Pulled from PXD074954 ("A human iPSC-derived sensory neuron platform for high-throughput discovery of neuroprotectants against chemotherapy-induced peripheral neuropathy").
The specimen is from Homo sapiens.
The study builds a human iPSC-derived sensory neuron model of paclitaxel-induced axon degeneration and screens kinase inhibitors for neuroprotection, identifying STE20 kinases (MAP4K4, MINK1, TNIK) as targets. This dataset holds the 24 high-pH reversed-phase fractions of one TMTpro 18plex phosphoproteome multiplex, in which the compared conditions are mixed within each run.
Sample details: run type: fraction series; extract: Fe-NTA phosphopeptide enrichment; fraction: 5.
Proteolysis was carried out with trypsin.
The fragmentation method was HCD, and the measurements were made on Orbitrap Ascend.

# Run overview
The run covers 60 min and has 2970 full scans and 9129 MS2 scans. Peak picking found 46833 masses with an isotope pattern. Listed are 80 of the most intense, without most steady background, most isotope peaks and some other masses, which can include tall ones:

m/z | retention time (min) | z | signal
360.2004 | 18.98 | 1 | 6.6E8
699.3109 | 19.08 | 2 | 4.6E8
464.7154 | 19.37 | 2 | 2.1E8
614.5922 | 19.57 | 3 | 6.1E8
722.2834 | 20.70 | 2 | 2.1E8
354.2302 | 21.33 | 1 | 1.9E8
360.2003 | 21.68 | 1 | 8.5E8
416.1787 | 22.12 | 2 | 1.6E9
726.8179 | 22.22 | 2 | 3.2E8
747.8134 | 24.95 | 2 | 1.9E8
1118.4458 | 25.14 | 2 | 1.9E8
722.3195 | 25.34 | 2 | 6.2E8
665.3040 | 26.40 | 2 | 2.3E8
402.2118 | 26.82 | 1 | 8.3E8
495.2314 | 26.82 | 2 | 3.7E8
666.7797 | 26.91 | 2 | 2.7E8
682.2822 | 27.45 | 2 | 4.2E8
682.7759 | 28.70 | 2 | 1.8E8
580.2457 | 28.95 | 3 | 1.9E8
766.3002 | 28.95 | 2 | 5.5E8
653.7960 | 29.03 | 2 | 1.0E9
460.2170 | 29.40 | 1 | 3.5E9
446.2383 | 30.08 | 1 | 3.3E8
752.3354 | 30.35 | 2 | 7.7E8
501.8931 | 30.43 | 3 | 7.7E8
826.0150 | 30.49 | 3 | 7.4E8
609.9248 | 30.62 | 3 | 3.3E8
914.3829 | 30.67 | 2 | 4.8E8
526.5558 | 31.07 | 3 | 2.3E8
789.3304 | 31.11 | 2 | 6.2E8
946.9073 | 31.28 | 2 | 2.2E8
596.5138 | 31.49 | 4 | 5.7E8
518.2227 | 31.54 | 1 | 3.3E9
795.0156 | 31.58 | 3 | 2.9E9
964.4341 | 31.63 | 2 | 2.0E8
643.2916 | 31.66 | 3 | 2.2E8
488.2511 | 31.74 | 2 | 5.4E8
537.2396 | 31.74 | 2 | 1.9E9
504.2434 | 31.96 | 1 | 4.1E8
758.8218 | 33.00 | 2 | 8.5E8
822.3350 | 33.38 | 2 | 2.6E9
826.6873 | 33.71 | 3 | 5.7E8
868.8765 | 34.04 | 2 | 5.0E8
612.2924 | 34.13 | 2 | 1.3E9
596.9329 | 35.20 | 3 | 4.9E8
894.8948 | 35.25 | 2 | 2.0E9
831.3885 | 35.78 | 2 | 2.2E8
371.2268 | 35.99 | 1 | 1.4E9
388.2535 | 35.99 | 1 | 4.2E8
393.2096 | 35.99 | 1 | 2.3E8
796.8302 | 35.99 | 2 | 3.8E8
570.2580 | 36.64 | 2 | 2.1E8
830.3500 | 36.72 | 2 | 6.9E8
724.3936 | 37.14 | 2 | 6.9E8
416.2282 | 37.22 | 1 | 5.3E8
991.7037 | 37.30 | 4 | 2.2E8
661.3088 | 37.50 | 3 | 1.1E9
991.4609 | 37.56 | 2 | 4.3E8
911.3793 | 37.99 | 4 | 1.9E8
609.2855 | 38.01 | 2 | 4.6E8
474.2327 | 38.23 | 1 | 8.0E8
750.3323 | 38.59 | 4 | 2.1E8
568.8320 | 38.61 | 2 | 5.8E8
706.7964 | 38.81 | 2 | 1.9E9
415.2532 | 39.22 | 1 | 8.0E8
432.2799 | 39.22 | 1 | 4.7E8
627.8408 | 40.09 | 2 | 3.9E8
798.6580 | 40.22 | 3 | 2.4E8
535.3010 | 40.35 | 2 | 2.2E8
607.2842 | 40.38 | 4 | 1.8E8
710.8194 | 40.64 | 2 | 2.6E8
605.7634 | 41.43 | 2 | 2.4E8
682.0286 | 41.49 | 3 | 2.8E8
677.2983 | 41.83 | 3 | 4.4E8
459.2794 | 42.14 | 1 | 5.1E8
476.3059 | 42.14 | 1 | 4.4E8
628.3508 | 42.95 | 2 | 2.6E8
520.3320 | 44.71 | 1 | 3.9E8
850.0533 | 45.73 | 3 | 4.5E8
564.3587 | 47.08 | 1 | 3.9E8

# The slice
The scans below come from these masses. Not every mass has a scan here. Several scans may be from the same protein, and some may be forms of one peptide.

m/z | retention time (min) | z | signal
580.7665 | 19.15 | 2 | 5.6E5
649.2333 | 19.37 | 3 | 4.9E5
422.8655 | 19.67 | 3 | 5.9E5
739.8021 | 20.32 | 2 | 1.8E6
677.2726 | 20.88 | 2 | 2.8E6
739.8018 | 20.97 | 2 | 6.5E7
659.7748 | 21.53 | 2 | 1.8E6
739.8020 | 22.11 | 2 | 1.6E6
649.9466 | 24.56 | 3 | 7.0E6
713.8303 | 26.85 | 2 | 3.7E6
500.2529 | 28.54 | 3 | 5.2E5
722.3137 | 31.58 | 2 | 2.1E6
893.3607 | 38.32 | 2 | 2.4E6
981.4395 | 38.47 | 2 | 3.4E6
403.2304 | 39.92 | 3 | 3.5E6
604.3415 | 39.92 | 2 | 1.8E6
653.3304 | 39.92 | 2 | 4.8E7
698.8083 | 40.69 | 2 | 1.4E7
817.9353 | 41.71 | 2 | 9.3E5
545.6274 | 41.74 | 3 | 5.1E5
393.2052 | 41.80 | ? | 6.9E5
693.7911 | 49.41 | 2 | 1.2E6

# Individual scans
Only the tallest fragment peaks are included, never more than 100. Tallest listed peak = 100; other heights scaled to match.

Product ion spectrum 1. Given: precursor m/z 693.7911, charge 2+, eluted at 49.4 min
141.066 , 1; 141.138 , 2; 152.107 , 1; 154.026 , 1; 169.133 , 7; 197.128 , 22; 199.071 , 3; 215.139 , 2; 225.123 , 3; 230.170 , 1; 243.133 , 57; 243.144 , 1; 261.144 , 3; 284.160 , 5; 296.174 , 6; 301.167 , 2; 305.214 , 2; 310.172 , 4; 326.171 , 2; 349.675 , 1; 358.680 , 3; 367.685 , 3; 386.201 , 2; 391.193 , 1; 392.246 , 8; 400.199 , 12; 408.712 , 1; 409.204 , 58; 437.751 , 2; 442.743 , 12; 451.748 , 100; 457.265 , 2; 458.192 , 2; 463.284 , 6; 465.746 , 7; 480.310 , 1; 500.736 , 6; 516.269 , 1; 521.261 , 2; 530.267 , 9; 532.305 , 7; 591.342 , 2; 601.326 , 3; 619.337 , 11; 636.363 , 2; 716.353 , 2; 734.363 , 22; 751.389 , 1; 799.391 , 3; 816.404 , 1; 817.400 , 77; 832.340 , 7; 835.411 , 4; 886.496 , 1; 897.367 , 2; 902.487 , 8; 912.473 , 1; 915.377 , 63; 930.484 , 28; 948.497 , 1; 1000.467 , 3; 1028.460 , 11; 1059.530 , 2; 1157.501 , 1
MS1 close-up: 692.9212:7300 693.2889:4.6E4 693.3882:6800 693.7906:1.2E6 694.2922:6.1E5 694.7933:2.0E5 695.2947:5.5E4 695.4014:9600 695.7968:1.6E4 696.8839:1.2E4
Fragment annotation: 261.144 -> y2, 392.246 -> b1, 463.284 -> b2, 832.340 -> b5, 243.133 -> y2-H2O, 457.265 -> y4-H3PO4, 897.367 -> y8-H3PO4, 532.305 -> b3-H3PO4, 619.337 -> b4-H3PO4, 734.363 -> b5-H3PO4, 915.377 -> b6-H3PO4, 1028.460 -> b7-H3PO4, 1157.501 -> b8-H3PO4, 305.214 -> whole tag
Candidate: [TMTpro]-SAS[Phospho]SDT[Phospho]IEL (prob. 85%); else [TMTpro]-SASS[Phospho]DT[Phospho]IEL (prob. 15%)
Positional isomers that this scan does not fully resolve.
Source protein: Proline-rich transmembrane protein 3 (PRRT3, Q5FWE3)

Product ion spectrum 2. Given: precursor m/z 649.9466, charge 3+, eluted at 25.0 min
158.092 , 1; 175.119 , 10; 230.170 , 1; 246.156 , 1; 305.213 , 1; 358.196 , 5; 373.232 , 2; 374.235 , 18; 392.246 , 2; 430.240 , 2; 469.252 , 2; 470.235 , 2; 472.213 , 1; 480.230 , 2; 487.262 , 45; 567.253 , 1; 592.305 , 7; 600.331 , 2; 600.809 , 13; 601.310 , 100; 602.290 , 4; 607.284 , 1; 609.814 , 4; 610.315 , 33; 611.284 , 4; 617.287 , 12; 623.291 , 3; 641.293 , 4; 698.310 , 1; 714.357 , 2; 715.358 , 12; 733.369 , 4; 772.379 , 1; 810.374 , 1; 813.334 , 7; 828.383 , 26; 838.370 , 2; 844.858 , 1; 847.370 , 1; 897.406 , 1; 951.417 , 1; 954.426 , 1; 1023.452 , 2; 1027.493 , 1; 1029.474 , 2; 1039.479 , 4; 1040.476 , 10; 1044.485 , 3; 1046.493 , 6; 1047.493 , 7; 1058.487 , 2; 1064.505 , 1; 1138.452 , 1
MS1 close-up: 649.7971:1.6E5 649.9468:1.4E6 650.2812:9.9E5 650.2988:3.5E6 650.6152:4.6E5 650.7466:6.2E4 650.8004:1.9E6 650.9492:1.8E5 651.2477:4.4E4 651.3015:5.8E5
Fragment annotation: 175.119 -> y1, 358.196 -> y6^2, 480.230 -> y8^2, 158.092 -> y1-NH3, 470.235 -> y4-H2O, 838.370 -> b13-H3PO4^2, 617.287 -> parent-H3PO4^3, 305.213 -> whole tag
Candidate: [TMTpro]-GS[Phospho]SEEDEDARTPDR (prob. 30%); else [TMTpro]-GSS[Phospho]EEDEDARTPDR (prob. 30%); else none of these (prob. 40%)
Positional isomers that this scan does not fully resolve.
Source protein: LEM domain-containing protein 2 (LEMD2, Q8NC56), if the peptide is right

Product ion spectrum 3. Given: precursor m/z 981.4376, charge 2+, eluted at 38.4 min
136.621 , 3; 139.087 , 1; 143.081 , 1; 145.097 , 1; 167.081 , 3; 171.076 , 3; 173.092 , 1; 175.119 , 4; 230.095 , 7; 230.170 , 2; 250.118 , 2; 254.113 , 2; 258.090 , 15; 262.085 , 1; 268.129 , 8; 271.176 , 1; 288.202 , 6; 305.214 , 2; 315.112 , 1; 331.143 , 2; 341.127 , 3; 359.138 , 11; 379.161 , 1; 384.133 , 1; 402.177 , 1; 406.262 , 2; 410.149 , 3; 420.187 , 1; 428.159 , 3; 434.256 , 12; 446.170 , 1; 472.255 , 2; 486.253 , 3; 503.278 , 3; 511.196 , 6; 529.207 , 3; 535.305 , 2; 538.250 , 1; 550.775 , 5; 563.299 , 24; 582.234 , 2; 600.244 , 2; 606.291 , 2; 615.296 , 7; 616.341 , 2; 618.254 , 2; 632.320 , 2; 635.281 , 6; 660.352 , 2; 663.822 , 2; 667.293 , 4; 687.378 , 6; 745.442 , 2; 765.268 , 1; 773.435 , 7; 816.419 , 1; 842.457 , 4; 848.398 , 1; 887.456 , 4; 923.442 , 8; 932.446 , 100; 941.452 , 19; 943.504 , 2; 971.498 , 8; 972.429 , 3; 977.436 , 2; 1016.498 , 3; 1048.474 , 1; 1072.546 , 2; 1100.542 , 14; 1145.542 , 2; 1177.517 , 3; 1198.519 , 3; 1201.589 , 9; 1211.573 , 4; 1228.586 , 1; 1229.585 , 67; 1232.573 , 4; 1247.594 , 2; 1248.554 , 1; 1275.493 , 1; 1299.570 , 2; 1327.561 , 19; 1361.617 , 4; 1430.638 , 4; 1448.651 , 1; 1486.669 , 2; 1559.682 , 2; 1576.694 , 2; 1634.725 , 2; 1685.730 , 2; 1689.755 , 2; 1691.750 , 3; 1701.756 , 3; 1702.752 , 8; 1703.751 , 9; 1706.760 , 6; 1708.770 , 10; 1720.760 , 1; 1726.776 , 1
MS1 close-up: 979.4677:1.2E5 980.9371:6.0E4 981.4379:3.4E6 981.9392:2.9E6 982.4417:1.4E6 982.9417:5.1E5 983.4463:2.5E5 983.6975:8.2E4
Fragment annotation: 175.119 -> y1, 288.202 -> y2, 616.341 -> y6, 687.378 -> y7, 816.419 -> y8, 887.456 -> y9, 1016.498 -> y10, 1145.542 -> y11, 1232.573 -> y12, 1361.617 -> y13, 434.256 -> b1, 1275.493 -> b8, 271.176 -> y2-NH3, 1430.638 -> y14-H3PO4, 503.278 -> b2-H3PO4, 632.320 -> b3-H3PO4, 848.398 -> b5-H3PO4, 977.436 -> b6-H3PO4, 1048.474 -> b7-H3PO4, 1177.517 -> b8-H3PO4, 1248.554 -> b9-H3PO4, 1576.694 -> b13-H3PO4, 406.262 -> a1, 932.446 -> parent-H3PO4^2, 972.429 -> parent-H2O^2, 305.214 -> whole tag
Candidate: [TMTpro]-ES[Phospho]ESEEAEAGAAELR (prob. 99%)
Source protein: Zinc finger protein 579 (ZNF579, Q8NAF0)

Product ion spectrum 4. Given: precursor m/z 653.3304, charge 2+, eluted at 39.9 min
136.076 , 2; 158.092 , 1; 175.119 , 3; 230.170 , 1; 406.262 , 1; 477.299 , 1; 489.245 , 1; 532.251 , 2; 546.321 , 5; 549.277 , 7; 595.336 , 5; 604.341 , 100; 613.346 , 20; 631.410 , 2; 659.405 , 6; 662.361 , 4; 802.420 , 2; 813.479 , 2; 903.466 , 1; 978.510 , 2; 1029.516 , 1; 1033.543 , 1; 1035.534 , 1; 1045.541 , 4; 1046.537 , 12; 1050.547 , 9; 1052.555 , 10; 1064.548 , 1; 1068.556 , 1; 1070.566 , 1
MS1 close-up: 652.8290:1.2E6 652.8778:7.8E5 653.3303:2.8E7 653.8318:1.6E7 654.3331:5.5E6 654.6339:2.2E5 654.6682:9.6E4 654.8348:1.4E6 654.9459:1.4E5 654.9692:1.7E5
Fragment annotation: 175.119 -> y1, 549.277 -> y5, 662.361 -> y6, 406.262 -> b1, 477.299 -> b2, 158.092 -> y1-NH3, 532.251 -> y5-NH3, 802.420 -> y8-H3PO4, 546.321 -> b3-H3PO4, 659.405 -> b4-H3PO4, 813.479 -> b6-H3PO4, 604.341 -> parent-H3PO4^2, 136.076 -> imm(Y)
Candidate: [TMTpro]-TAS[Phospho]LPGYGR (prob. 99%)
Source protein: Actin-binding LIM protein 1 (ABLIM1, O14639)

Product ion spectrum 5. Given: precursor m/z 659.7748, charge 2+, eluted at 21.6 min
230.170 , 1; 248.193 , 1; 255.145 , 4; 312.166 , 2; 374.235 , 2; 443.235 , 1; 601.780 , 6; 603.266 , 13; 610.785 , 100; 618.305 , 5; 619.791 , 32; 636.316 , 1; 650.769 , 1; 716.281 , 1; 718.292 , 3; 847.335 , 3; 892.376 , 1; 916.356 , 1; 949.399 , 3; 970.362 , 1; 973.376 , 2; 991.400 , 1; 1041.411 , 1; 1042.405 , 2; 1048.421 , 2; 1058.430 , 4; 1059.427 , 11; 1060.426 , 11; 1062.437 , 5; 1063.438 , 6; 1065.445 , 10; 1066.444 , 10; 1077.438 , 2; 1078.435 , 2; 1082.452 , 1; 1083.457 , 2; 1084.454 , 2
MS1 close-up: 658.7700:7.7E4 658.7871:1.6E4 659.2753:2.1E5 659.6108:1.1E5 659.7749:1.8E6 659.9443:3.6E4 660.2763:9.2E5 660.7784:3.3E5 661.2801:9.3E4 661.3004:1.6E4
Fragment annotation: 443.235 -> y5, 603.266 -> y6, 718.292 -> y7, 847.335 -> y8, 716.281 -> b3, 255.145 -> y2-NH3, 312.166 -> y3-NH3, 618.305 -> b3-H3PO4, 892.376 -> b6-H3PO4, 949.399 -> b7-H3PO4, 610.785 -> parent-H3PO4^2, 650.769 -> parent-H2O^2
Candidate: [TMTpro]-S[Phospho]EDC[Carbamidomethyl]GGGPR (prob. 99%)
Source protein: Transcription factor 20 (TCF20, Q9UGU0)

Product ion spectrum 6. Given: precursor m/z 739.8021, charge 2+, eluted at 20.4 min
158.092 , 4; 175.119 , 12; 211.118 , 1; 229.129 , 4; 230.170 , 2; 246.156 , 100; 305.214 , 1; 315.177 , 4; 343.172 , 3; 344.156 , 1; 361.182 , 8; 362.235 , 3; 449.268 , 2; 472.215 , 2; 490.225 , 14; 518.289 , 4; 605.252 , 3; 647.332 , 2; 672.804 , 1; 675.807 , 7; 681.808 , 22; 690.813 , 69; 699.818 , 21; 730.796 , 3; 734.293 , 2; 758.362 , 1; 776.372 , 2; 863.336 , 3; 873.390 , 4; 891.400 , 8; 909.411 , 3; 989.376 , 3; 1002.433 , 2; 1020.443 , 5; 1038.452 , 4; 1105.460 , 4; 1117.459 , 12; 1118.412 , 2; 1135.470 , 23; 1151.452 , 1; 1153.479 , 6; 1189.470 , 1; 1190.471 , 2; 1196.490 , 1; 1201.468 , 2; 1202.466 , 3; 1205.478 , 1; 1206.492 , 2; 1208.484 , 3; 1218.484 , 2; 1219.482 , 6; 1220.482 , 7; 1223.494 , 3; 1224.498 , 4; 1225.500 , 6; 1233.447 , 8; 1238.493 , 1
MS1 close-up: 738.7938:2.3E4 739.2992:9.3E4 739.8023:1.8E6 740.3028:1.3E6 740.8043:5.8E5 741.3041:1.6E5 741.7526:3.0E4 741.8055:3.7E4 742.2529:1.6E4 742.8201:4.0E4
Fragment annotation: 175.119 -> y1, 246.156 -> y2, 361.182 -> y3, 490.225 -> y4, 605.252 -> y5, 734.293 -> y6, 863.336 -> y7, 362.235 -> b1, 449.268 -> b2, 989.376 -> b6, 1118.412 -> b7, 1233.447 -> b8, 158.092 -> y1-NH3, 229.129 -> y2-NH3, 343.172 -> y3-H2O, 344.156 -> y3-NH3, 472.215 -> y4-H2O, 518.289 -> b3-H3PO4, 647.332 -> b4-H3PO4, 776.372 -> b5-H3PO4, 891.400 -> b6-H3PO4, 1020.443 -> b7-H3PO4, 1135.470 -> b8-H3PO4, 690.813 -> parent-H3PO4^2, 730.796 -> parent-H2O^2, 305.214 -> whole tag
Candidate: [TMTpro]-GSS[Phospho]EEDEDAR (prob. 98%)
Source protein: LEM domain-containing protein 2 (LEMD2, Q8NC56)

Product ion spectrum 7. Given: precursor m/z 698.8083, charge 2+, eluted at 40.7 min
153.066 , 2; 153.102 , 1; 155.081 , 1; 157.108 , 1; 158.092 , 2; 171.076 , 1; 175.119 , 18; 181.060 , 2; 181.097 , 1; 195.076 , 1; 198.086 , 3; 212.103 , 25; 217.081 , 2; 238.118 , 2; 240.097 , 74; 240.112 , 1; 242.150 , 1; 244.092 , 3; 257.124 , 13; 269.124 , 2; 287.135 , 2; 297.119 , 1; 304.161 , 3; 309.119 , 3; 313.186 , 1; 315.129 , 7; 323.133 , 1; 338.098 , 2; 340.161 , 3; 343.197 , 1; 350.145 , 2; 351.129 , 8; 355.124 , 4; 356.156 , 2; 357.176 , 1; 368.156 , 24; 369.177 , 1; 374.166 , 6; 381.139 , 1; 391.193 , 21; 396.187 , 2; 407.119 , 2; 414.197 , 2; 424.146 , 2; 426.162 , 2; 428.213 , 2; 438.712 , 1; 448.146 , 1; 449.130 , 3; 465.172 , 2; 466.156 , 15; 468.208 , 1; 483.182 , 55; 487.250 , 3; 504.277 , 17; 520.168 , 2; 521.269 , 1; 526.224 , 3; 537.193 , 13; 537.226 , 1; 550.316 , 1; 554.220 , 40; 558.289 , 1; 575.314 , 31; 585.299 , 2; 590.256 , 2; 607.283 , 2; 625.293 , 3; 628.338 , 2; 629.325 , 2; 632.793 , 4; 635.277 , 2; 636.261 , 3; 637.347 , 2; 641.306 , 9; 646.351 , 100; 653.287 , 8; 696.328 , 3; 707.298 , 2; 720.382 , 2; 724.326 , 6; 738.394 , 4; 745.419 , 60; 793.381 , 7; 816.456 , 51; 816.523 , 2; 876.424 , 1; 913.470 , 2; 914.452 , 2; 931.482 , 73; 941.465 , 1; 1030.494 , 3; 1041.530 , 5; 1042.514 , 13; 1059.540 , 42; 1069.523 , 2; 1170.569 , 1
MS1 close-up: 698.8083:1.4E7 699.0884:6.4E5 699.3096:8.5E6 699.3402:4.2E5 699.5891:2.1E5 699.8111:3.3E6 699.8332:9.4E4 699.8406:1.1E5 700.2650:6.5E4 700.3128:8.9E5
Fragment annotation: 175.119 -> y1, 304.161 -> y2, 391.193 -> y3, 504.277 -> y4, 575.314 -> y5, 646.351 -> y6, 745.419 -> y7, 816.456 -> y8, 931.482 -> y9, 1059.540 -> y10, 157.108 -> y1-H2O, 158.092 -> y1-NH3, 287.135 -> y2-NH3, 374.166 -> y3-NH3, 487.250 -> y4-NH3, 558.289 -> y5-NH3, 628.338 -> y6-H2O, 629.325 -> y6-NH3, 913.470 -> y9-H2O, 914.452 -> y9-NH3, 1041.530 -> y10-H2O, 1042.514 -> y10-NH3, 521.269 -> y10-H2O^2, 1170.569 -> y11-NH3, 585.299 -> y11-H2O^2, 240.097 -> b2-H3PO4, 368.156 -> b3-H3PO4, 483.182 -> b4-H3PO4, 554.220 -> b5-H3PO4, 653.287 -> b6-H3PO4, 724.326 -> b7-H3PO4, 217.081 -> int SE, 242.150 -> int AVA, 244.092 -> int QD, 257.124 -> int QQ, 313.186 -> int AVAA, 315.129 -> int QDA, 343.197 -> int AALS, 357.176 -> int DAVA, 414.197 -> int QDAV
Candidate: [Acetyl]-S[Phospho]QQDAVAALSER (prob. 99%)
Source protein: Ankyrin repeat domain-containing protein 6 (ANKRD6, Q9Y2G4)

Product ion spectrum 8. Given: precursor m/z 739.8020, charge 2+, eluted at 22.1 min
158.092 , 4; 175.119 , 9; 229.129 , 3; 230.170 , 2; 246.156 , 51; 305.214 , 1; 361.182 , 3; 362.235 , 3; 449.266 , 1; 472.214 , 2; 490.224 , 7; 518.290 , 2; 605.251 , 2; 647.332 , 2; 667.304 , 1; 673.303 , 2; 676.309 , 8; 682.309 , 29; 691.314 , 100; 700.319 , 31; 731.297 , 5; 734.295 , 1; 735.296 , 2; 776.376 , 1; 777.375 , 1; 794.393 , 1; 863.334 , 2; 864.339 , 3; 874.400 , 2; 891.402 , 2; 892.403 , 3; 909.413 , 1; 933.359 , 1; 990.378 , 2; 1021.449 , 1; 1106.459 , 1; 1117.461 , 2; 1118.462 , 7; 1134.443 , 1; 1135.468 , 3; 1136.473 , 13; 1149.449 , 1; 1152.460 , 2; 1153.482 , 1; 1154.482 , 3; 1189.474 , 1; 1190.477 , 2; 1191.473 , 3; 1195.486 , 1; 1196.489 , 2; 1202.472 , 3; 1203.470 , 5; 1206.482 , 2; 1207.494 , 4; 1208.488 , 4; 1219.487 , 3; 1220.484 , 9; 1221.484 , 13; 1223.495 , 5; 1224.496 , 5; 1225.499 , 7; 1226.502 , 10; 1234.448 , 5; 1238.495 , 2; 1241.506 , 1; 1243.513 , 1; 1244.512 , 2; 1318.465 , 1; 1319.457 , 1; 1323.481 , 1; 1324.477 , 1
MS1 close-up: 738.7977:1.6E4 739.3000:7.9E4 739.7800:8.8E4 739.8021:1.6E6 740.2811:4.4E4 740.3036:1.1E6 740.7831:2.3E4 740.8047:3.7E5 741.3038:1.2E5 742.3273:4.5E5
The same precursor as scan 6, but 2 min later. Shared peaks include that scan's b2, y1, y2, y3, y4, y5, y6 and y7.
Fragment annotation: 175.119 -> y1, 246.156 -> y2, 361.182 -> y3, 490.224 -> y4, 605.251 -> y5, 734.295 -> y6, 863.334 -> y7, 362.235 -> b1, 449.266 -> b2, 158.092 -> y1-NH3, 229.129 -> y2-NH3, 472.214 -> y4-H2O, 518.290 -> b3-H3PO4, 647.332 -> b4-H3PO4, 776.376 -> b5-H3PO4, 891.402 -> b6-H3PO4, 1135.468 -> b8-H3PO4, 305.214 -> whole tag
Candidate: [TMTpro]-GSS[Phospho]EEDEDAR (prob. 98%)
Source protein: LEM domain-containing protein 2 (LEMD2, Q8NC56)

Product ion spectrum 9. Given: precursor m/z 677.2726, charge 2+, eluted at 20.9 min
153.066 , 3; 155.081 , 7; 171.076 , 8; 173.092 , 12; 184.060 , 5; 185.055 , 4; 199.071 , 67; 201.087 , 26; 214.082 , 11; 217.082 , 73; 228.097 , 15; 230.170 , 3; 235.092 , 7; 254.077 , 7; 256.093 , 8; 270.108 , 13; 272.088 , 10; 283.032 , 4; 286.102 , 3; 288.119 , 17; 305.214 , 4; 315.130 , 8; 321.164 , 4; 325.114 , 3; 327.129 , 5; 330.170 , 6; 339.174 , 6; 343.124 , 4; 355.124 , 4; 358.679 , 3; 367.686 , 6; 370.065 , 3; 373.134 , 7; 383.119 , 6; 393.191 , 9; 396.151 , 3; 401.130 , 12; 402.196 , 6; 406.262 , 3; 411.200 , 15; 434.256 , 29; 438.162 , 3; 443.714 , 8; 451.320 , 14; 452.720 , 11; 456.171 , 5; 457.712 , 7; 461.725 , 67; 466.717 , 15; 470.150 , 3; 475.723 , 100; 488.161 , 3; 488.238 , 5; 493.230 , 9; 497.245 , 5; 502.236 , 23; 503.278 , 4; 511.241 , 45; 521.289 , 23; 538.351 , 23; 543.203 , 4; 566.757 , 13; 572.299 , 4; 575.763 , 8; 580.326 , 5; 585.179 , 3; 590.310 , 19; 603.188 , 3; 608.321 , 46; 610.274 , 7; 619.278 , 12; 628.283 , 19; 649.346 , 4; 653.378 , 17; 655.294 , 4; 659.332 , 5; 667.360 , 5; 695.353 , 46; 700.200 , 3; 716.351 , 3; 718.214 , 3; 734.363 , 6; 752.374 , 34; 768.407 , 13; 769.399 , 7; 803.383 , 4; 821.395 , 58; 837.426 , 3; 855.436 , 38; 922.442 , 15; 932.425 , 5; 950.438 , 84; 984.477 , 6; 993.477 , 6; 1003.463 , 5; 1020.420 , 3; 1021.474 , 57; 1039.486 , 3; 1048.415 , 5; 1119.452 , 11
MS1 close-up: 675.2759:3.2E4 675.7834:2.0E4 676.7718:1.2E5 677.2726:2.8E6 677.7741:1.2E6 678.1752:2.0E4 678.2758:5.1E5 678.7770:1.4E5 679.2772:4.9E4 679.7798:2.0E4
Fragment annotation: 235.092 -> y2, 434.256 -> b1, 521.289 -> b2, 608.321 -> b3, 695.353 -> b4, 752.374 -> b5, 1048.415 -> b7, 1119.452 -> b8, 217.082 -> y2-H2O, 288.119 -> y3-H2O, 503.278 -> b2-H2O, 590.310 -> b3-H2O, 734.363 -> b5-H2O, 821.395 -> b6-H3PO4, 950.438 -> b7-H3PO4, 1021.474 -> b8-H3PO4, 406.262 -> a1, 580.326 -> a3, 667.360 -> a4, 1020.420 -> a7, 628.283 -> parent-H3PO4^2, 305.214 -> whole tag
Candidate: [TMTpro]-ESSSGS[Phospho]EAES (prob. 99%)
Source protein: Nuclear cap-binding protein subunit 3 (NCBP3, Q53F19)

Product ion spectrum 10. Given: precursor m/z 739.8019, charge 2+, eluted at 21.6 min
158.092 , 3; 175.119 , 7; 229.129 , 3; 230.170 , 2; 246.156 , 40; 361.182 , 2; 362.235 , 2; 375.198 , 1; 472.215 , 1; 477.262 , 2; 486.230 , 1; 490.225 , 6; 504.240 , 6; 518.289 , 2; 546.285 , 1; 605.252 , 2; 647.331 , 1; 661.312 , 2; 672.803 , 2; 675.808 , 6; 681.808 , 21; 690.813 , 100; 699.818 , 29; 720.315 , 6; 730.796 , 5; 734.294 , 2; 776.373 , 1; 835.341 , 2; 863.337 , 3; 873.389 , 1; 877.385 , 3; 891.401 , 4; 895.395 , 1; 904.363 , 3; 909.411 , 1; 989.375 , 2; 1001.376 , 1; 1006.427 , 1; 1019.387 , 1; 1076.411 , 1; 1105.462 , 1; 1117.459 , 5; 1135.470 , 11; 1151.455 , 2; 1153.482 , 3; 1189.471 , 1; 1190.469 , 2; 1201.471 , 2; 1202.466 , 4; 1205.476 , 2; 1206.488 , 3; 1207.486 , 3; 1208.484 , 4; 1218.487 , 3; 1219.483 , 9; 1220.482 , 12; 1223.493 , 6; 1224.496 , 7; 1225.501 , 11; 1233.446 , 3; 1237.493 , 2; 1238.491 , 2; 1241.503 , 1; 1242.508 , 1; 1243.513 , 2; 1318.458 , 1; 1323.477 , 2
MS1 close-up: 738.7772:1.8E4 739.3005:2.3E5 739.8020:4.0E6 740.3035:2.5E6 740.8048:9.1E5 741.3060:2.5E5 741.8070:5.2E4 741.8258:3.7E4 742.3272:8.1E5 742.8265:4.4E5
The same precursor as scan 8. Recurring here: that scan's b1, y1, y2, y3, y4, y5, y6 and y7.
Fragment annotation: 175.119 -> y1, 246.156 -> y2, 361.182 -> y3, 490.225 -> y4, 605.252 -> y5, 734.294 -> y6, 863.337 -> y7, 362.235 -> b1, 989.375 -> b6, 1233.446 -> b8, 158.092 -> y1-NH3, 229.129 -> y2-NH3, 472.215 -> y4-H2O, 1019.387 -> y9-H3PO4, 518.289 -> b3-H3PO4, 647.331 -> b4-H3PO4, 776.373 -> b5-H3PO4, 891.401 -> b6-H3PO4, 1135.470 -> b8-H3PO4, 690.813 -> parent-H3PO4^2, 730.796 -> parent-H2O^2
Candidate: [TMTpro]-GSS[Phospho]EEDEDAR (prob. 65%); else [TMTpro]-GS[Phospho]SEEDEDAR (prob. 35%)
Positional isomers that this scan does not fully resolve.
Source protein: LEM domain-containing protein 2 (LEMD2, Q8NC56)

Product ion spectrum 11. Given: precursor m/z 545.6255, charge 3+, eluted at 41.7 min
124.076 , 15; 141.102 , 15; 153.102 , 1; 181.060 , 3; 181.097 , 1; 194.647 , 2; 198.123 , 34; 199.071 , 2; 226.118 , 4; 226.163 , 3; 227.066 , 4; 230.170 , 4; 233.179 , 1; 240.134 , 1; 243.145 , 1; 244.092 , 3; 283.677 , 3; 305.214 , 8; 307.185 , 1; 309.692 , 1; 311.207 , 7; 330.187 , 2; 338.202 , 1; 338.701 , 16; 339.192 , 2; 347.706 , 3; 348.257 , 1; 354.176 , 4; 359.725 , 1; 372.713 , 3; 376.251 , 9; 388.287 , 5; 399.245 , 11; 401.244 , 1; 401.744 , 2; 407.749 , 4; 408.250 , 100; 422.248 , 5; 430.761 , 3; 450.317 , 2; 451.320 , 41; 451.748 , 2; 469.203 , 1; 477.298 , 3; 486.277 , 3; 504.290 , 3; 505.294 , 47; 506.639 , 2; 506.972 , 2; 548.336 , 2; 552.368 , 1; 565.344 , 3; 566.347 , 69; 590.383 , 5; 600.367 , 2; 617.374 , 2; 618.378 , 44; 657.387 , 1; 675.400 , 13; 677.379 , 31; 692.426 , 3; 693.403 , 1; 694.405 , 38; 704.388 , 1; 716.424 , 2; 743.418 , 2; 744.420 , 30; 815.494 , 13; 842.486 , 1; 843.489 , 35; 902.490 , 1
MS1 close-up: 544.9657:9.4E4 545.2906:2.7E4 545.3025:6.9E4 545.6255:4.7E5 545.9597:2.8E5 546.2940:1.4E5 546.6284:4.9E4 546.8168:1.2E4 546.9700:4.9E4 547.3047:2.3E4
Fragment annotation: 451.320 -> y1, 226.163 -> y1^2, 566.347 -> y2, 283.677 -> y2^2, 694.405 -> y3, 347.706 -> y3^2, 376.251 -> b1, 505.294 -> b2, 618.378 -> b3, 675.400 -> b4, 548.336 -> y2-H2O, 677.379 -> y3-NH3, 338.701 -> y3-H2O^2, 339.192 -> y3-NH3^2, 600.367 -> b3-H2O, 657.387 -> b4-H2O, 744.420 -> b5-H3PO4, 843.489 -> b6-H3PO4, 348.257 -> a1, 477.298 -> a2, 590.383 -> a3, 244.092 -> int QD, 305.214 -> whole tag
Candidate: [TMTpro]-AELGS[Phospho]VQDK[TMTpro] (prob. 99%)
Source protein: Ankyrin repeat domain-containing protein 6 (ANKRD6, Q9Y2G4)

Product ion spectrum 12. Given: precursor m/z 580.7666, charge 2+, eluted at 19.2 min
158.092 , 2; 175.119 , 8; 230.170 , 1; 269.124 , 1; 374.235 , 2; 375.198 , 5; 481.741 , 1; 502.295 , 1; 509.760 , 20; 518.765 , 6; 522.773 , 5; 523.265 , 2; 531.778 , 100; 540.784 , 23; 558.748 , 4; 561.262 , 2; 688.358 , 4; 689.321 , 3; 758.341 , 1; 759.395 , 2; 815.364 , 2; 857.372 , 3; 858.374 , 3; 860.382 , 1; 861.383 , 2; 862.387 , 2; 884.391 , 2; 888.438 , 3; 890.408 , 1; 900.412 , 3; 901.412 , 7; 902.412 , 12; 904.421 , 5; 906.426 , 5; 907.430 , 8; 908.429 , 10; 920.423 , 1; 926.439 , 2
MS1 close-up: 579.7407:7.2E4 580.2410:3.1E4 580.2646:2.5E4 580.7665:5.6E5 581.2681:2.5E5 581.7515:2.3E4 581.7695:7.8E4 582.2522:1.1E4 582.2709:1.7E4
Fragment annotation: 175.119 -> y1, 375.198 -> y3, 561.262 -> y5, 689.321 -> y6, 857.372 -> b5, 158.092 -> y1-NH3, 502.295 -> b2-H3PO4, 688.358 -> b4-H3PO4, 759.395 -> b5-H3PO4, 888.438 -> b6-H3PO4, 531.778 -> parent-H3PO4^2
Candidate: [TMTpro]-S[Phospho]QGEAER (prob. 95%)
Source protein: Homeobox protein cut-like 1 (CUX1, P39880)

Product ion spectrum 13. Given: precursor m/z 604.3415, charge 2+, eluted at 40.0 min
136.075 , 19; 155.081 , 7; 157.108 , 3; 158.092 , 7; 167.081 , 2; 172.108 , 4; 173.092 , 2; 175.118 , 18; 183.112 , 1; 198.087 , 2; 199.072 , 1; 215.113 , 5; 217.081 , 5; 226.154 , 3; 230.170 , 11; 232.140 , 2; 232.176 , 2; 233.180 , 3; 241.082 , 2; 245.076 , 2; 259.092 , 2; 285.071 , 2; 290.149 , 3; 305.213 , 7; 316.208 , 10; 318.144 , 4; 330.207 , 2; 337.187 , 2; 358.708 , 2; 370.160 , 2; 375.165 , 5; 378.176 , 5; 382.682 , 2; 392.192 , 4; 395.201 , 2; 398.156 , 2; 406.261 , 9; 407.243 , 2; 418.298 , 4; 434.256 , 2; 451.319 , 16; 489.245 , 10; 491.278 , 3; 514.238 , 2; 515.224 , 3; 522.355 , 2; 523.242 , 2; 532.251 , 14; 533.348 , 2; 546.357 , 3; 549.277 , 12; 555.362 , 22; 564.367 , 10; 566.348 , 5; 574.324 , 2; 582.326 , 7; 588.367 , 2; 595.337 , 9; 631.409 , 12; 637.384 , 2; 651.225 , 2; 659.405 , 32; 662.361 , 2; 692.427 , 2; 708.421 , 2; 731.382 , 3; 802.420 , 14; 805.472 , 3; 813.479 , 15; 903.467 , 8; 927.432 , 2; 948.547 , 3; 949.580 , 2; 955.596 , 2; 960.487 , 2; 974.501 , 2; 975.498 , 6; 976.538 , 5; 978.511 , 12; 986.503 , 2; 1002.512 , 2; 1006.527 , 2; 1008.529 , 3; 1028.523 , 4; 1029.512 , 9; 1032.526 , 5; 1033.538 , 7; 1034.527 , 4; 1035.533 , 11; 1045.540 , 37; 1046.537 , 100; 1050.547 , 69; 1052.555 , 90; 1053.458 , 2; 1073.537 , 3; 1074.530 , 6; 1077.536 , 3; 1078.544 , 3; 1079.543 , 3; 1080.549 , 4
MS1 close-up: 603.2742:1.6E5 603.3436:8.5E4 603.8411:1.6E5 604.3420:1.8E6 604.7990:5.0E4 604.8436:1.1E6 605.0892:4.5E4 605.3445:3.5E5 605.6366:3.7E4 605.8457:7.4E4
Against scan 4, this peptide measures about 97.98 Da lighter. Shared peaks include that scan's b1, y1, y5 and y6.
Fragment annotation: 175.118 -> y1, 232.140 -> y2, 395.201 -> y3, 549.277 -> y5, 662.361 -> y6, 731.382 -> y7, 802.420 -> y8, 406.261 -> b1, 659.405 -> b4, 813.479 -> b6, 976.538 -> b7, 157.108 -> y1-H2O, 158.092 -> y1-NH3, 215.113 -> y2-NH3, 378.176 -> y3-NH3, 532.251 -> y5-NH3, 631.409 -> a4, 948.547 -> a7, 595.337 -> parent-H2O^2, 318.144 -> int PGY, 337.187 -> int S[Dehydrated]LPG, 375.165 -> int PGYG, 136.075 -> imm(Y), 305.213 -> whole tag
Candidate: [TMTpro]-TAS[Dehydrated]LPGYGR (prob. 90%)
Source protein: Actin-binding LIM protein 1 (ABLIM1, O14639)

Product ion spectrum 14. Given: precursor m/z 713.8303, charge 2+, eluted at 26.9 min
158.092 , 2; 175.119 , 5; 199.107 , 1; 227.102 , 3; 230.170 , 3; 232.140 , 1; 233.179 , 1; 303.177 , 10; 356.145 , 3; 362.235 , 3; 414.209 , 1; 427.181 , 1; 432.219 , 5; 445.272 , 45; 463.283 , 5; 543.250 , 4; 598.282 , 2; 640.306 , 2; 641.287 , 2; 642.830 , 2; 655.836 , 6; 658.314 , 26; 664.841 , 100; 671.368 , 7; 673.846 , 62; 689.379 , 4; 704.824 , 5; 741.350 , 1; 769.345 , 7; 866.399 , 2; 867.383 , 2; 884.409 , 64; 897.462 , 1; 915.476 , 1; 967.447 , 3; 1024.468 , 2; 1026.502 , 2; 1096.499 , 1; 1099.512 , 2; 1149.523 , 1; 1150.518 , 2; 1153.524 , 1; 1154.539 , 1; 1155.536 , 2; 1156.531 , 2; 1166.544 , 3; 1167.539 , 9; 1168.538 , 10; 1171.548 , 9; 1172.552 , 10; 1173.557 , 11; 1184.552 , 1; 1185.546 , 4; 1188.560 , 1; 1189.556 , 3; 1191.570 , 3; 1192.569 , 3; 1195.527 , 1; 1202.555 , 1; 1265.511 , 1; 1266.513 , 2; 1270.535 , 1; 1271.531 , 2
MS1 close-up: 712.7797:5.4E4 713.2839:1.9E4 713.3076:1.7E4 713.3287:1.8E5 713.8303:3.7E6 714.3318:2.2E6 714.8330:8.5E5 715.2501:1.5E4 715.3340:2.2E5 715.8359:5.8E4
Fragment annotation: 175.119 -> y1, 232.140 -> y2, 303.177 -> y3, 432.219 -> y4, 658.314 -> y6, 884.409 -> y8, 362.235 -> b1, 543.250 -> b2, 640.306 -> b3, 769.345 -> b4, 866.399 -> b5, 1195.527 -> b8, 158.092 -> y1-NH3, 414.209 -> y4-H2O, 641.287 -> y6-NH3, 867.383 -> y8-NH3, 967.447 -> y9-H3PO4, 445.272 -> b2-H3PO4, 671.368 -> b4-H3PO4, 897.462 -> b6-H3PO4, 1026.502 -> b7-H3PO4, 741.350 -> a4, 664.841 -> parent-H3PO4^2, 704.824 -> parent-H2O^2, 199.107 -> int PE-CO, 227.102 -> int PE, 356.145 -> int EPE, 427.181 -> int PEEA
Candidate: [TMTpro]-GT[Phospho]PEPEEAGR (prob. 99%)
Source protein: Zinc finger and BTB domain-containing protein 47 (ZBTB47, Q9UFB7)

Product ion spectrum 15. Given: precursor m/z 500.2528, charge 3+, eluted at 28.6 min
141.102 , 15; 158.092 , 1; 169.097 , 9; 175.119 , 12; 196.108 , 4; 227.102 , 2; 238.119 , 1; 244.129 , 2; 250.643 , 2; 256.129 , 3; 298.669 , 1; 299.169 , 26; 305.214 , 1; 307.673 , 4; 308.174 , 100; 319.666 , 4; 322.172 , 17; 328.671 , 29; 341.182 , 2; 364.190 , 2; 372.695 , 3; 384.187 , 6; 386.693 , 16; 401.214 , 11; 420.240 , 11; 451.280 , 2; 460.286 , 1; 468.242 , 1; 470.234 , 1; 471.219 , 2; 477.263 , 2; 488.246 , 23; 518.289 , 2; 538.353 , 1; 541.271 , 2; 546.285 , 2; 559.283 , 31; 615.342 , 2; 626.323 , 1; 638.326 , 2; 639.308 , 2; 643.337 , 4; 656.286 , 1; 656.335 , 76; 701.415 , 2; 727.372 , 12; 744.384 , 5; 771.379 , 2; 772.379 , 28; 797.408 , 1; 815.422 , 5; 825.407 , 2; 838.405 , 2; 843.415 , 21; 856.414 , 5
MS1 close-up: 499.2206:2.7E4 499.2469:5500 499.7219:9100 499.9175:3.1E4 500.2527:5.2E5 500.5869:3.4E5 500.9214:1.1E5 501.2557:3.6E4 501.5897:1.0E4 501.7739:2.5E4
Fragment annotation: no ion series assigned
Candidate: no confident match

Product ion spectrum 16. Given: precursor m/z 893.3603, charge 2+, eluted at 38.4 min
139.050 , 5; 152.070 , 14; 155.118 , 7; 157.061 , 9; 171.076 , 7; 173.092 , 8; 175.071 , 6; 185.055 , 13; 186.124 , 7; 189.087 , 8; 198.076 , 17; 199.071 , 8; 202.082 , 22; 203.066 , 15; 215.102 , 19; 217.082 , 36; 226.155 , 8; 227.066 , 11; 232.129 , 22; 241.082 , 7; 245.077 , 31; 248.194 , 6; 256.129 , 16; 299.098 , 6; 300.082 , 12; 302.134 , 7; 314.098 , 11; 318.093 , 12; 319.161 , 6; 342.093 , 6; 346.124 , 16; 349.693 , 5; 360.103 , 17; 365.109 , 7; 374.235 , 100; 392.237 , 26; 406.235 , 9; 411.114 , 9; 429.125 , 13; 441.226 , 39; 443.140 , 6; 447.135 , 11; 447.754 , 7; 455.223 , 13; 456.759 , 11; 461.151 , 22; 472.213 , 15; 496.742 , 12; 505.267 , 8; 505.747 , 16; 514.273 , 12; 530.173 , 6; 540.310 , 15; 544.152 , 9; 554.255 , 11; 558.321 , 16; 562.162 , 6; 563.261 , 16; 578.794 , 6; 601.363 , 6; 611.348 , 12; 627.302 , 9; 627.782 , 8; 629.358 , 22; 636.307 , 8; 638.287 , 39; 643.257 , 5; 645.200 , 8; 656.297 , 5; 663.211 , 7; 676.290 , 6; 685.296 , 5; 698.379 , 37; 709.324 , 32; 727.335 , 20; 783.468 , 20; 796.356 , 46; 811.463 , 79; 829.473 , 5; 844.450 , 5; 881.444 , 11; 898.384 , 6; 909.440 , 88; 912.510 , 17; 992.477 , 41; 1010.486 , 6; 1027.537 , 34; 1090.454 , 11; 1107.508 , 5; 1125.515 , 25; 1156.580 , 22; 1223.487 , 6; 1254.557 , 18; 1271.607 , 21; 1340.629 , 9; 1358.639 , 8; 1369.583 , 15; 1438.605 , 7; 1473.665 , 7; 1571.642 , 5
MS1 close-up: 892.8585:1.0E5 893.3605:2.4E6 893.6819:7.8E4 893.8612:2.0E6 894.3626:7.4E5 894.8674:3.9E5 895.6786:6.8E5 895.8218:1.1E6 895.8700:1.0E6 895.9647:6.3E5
Fragment annotation: 232.129 -> y2, 319.161 -> y3, 472.213 -> b1, 656.297 -> b3, 727.335 -> b4, 1223.487 -> b8, 215.102 -> y2-NH3, 302.134 -> y3-NH3, 558.321 -> b3-H3PO4, 638.287 -> b3-H2O, 629.358 -> b4-H3PO4, 709.324 -> b4-H2O, 796.356 -> b5-H3PO4, 909.440 -> b6-H3PO4, 1010.486 -> b7-H3PO4, 1090.454 -> b7-H2O, 1125.515 -> b8-H3PO4, 1254.557 -> b9-H3PO4, 1369.583 -> b10-H3PO4, 256.129 -> int PSA, 342.093 -> int DED-H2O, 346.124 -> int TDE, 360.103 -> int DED, 447.135 -> int DEDS, 461.151 -> int TDED
Candidate: [TMTpro]-S[Phospho]PSAS[Phospho]ITDEDSNV (prob. 99%)
Source protein: Isoform 2 of Liprin-beta-1 (PPFIBP1, Q86W92-2) (or a close relative)

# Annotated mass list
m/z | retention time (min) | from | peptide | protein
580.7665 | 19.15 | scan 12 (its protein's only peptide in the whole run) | [TMTpro]-S[Phospho]QGEAER | CUX1 (rests on one peptide)
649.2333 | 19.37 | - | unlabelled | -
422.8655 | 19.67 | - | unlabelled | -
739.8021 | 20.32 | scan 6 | [TMTpro]-GSS[Phospho]EEDEDAR | LEMD2
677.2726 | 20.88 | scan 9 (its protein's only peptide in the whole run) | [TMTpro]-ESSSGS[Phospho]EAES | NCBP3 (rests on one peptide)
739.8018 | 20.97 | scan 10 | [TMTpro]-GSS[Phospho]EEDEDAR (site uncertain) | LEMD2
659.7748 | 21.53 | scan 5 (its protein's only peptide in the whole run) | [TMTpro]-S[Phospho]EDC[Carbamidomethyl]GGGPR | TCF20 (rests on one peptide)
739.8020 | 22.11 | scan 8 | [TMTpro]-GSS[Phospho]EEDEDAR | LEMD2
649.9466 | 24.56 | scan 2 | [TMTpro]-GS[Phospho]SEEDEDARTPDR (only a guess) | LEMD2, if the peptide is right
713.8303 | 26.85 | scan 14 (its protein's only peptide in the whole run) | [TMTpro]-GT[Phospho]PEPEEAGR | ZBTB47 (rests on one peptide)
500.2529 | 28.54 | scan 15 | unlabelled | -
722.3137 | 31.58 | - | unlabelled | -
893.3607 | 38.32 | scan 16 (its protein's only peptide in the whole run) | [TMTpro]-S[Phospho]PSAS[Phospho]ITDEDSNV | PPFIBP1 (or a close relative) (rests on one peptide)
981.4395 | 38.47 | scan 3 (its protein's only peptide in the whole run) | [TMTpro]-ES[Phospho]ESEEAEAGAAELR | ZNF579 (rests on one peptide)
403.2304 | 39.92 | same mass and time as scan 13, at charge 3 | [TMTpro]-TAS[Dehydrated]LPGYGR | ABLIM1
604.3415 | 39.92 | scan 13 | [TMTpro]-TAS[Dehydrated]LPGYGR | ABLIM1
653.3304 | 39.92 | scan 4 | [TMTpro]-TAS[Phospho]LPGYGR | ABLIM1
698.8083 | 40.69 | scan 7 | [Acetyl]-S[Phospho]QQDAVAALSER | ANKRD6
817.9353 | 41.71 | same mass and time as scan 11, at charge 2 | [TMTpro]-AELGS[Phospho]VQDK[TMTpro] | ANKRD6
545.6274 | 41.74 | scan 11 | [TMTpro]-AELGS[Phospho]VQDK[TMTpro] | ANKRD6
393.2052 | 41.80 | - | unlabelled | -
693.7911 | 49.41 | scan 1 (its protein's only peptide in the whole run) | [TMTpro]-SAS[Phospho]SDT[Phospho]IEL (site uncertain) | PRRT3 (rests on one peptide)

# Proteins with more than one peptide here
- Scans 7 and 11: 2 peptides of Ankyrin repeat domain-containing protein 6 (ANKRD6, Q9Y2G4). These scans cover residues 2-13 and 434-442 of its 727 residues.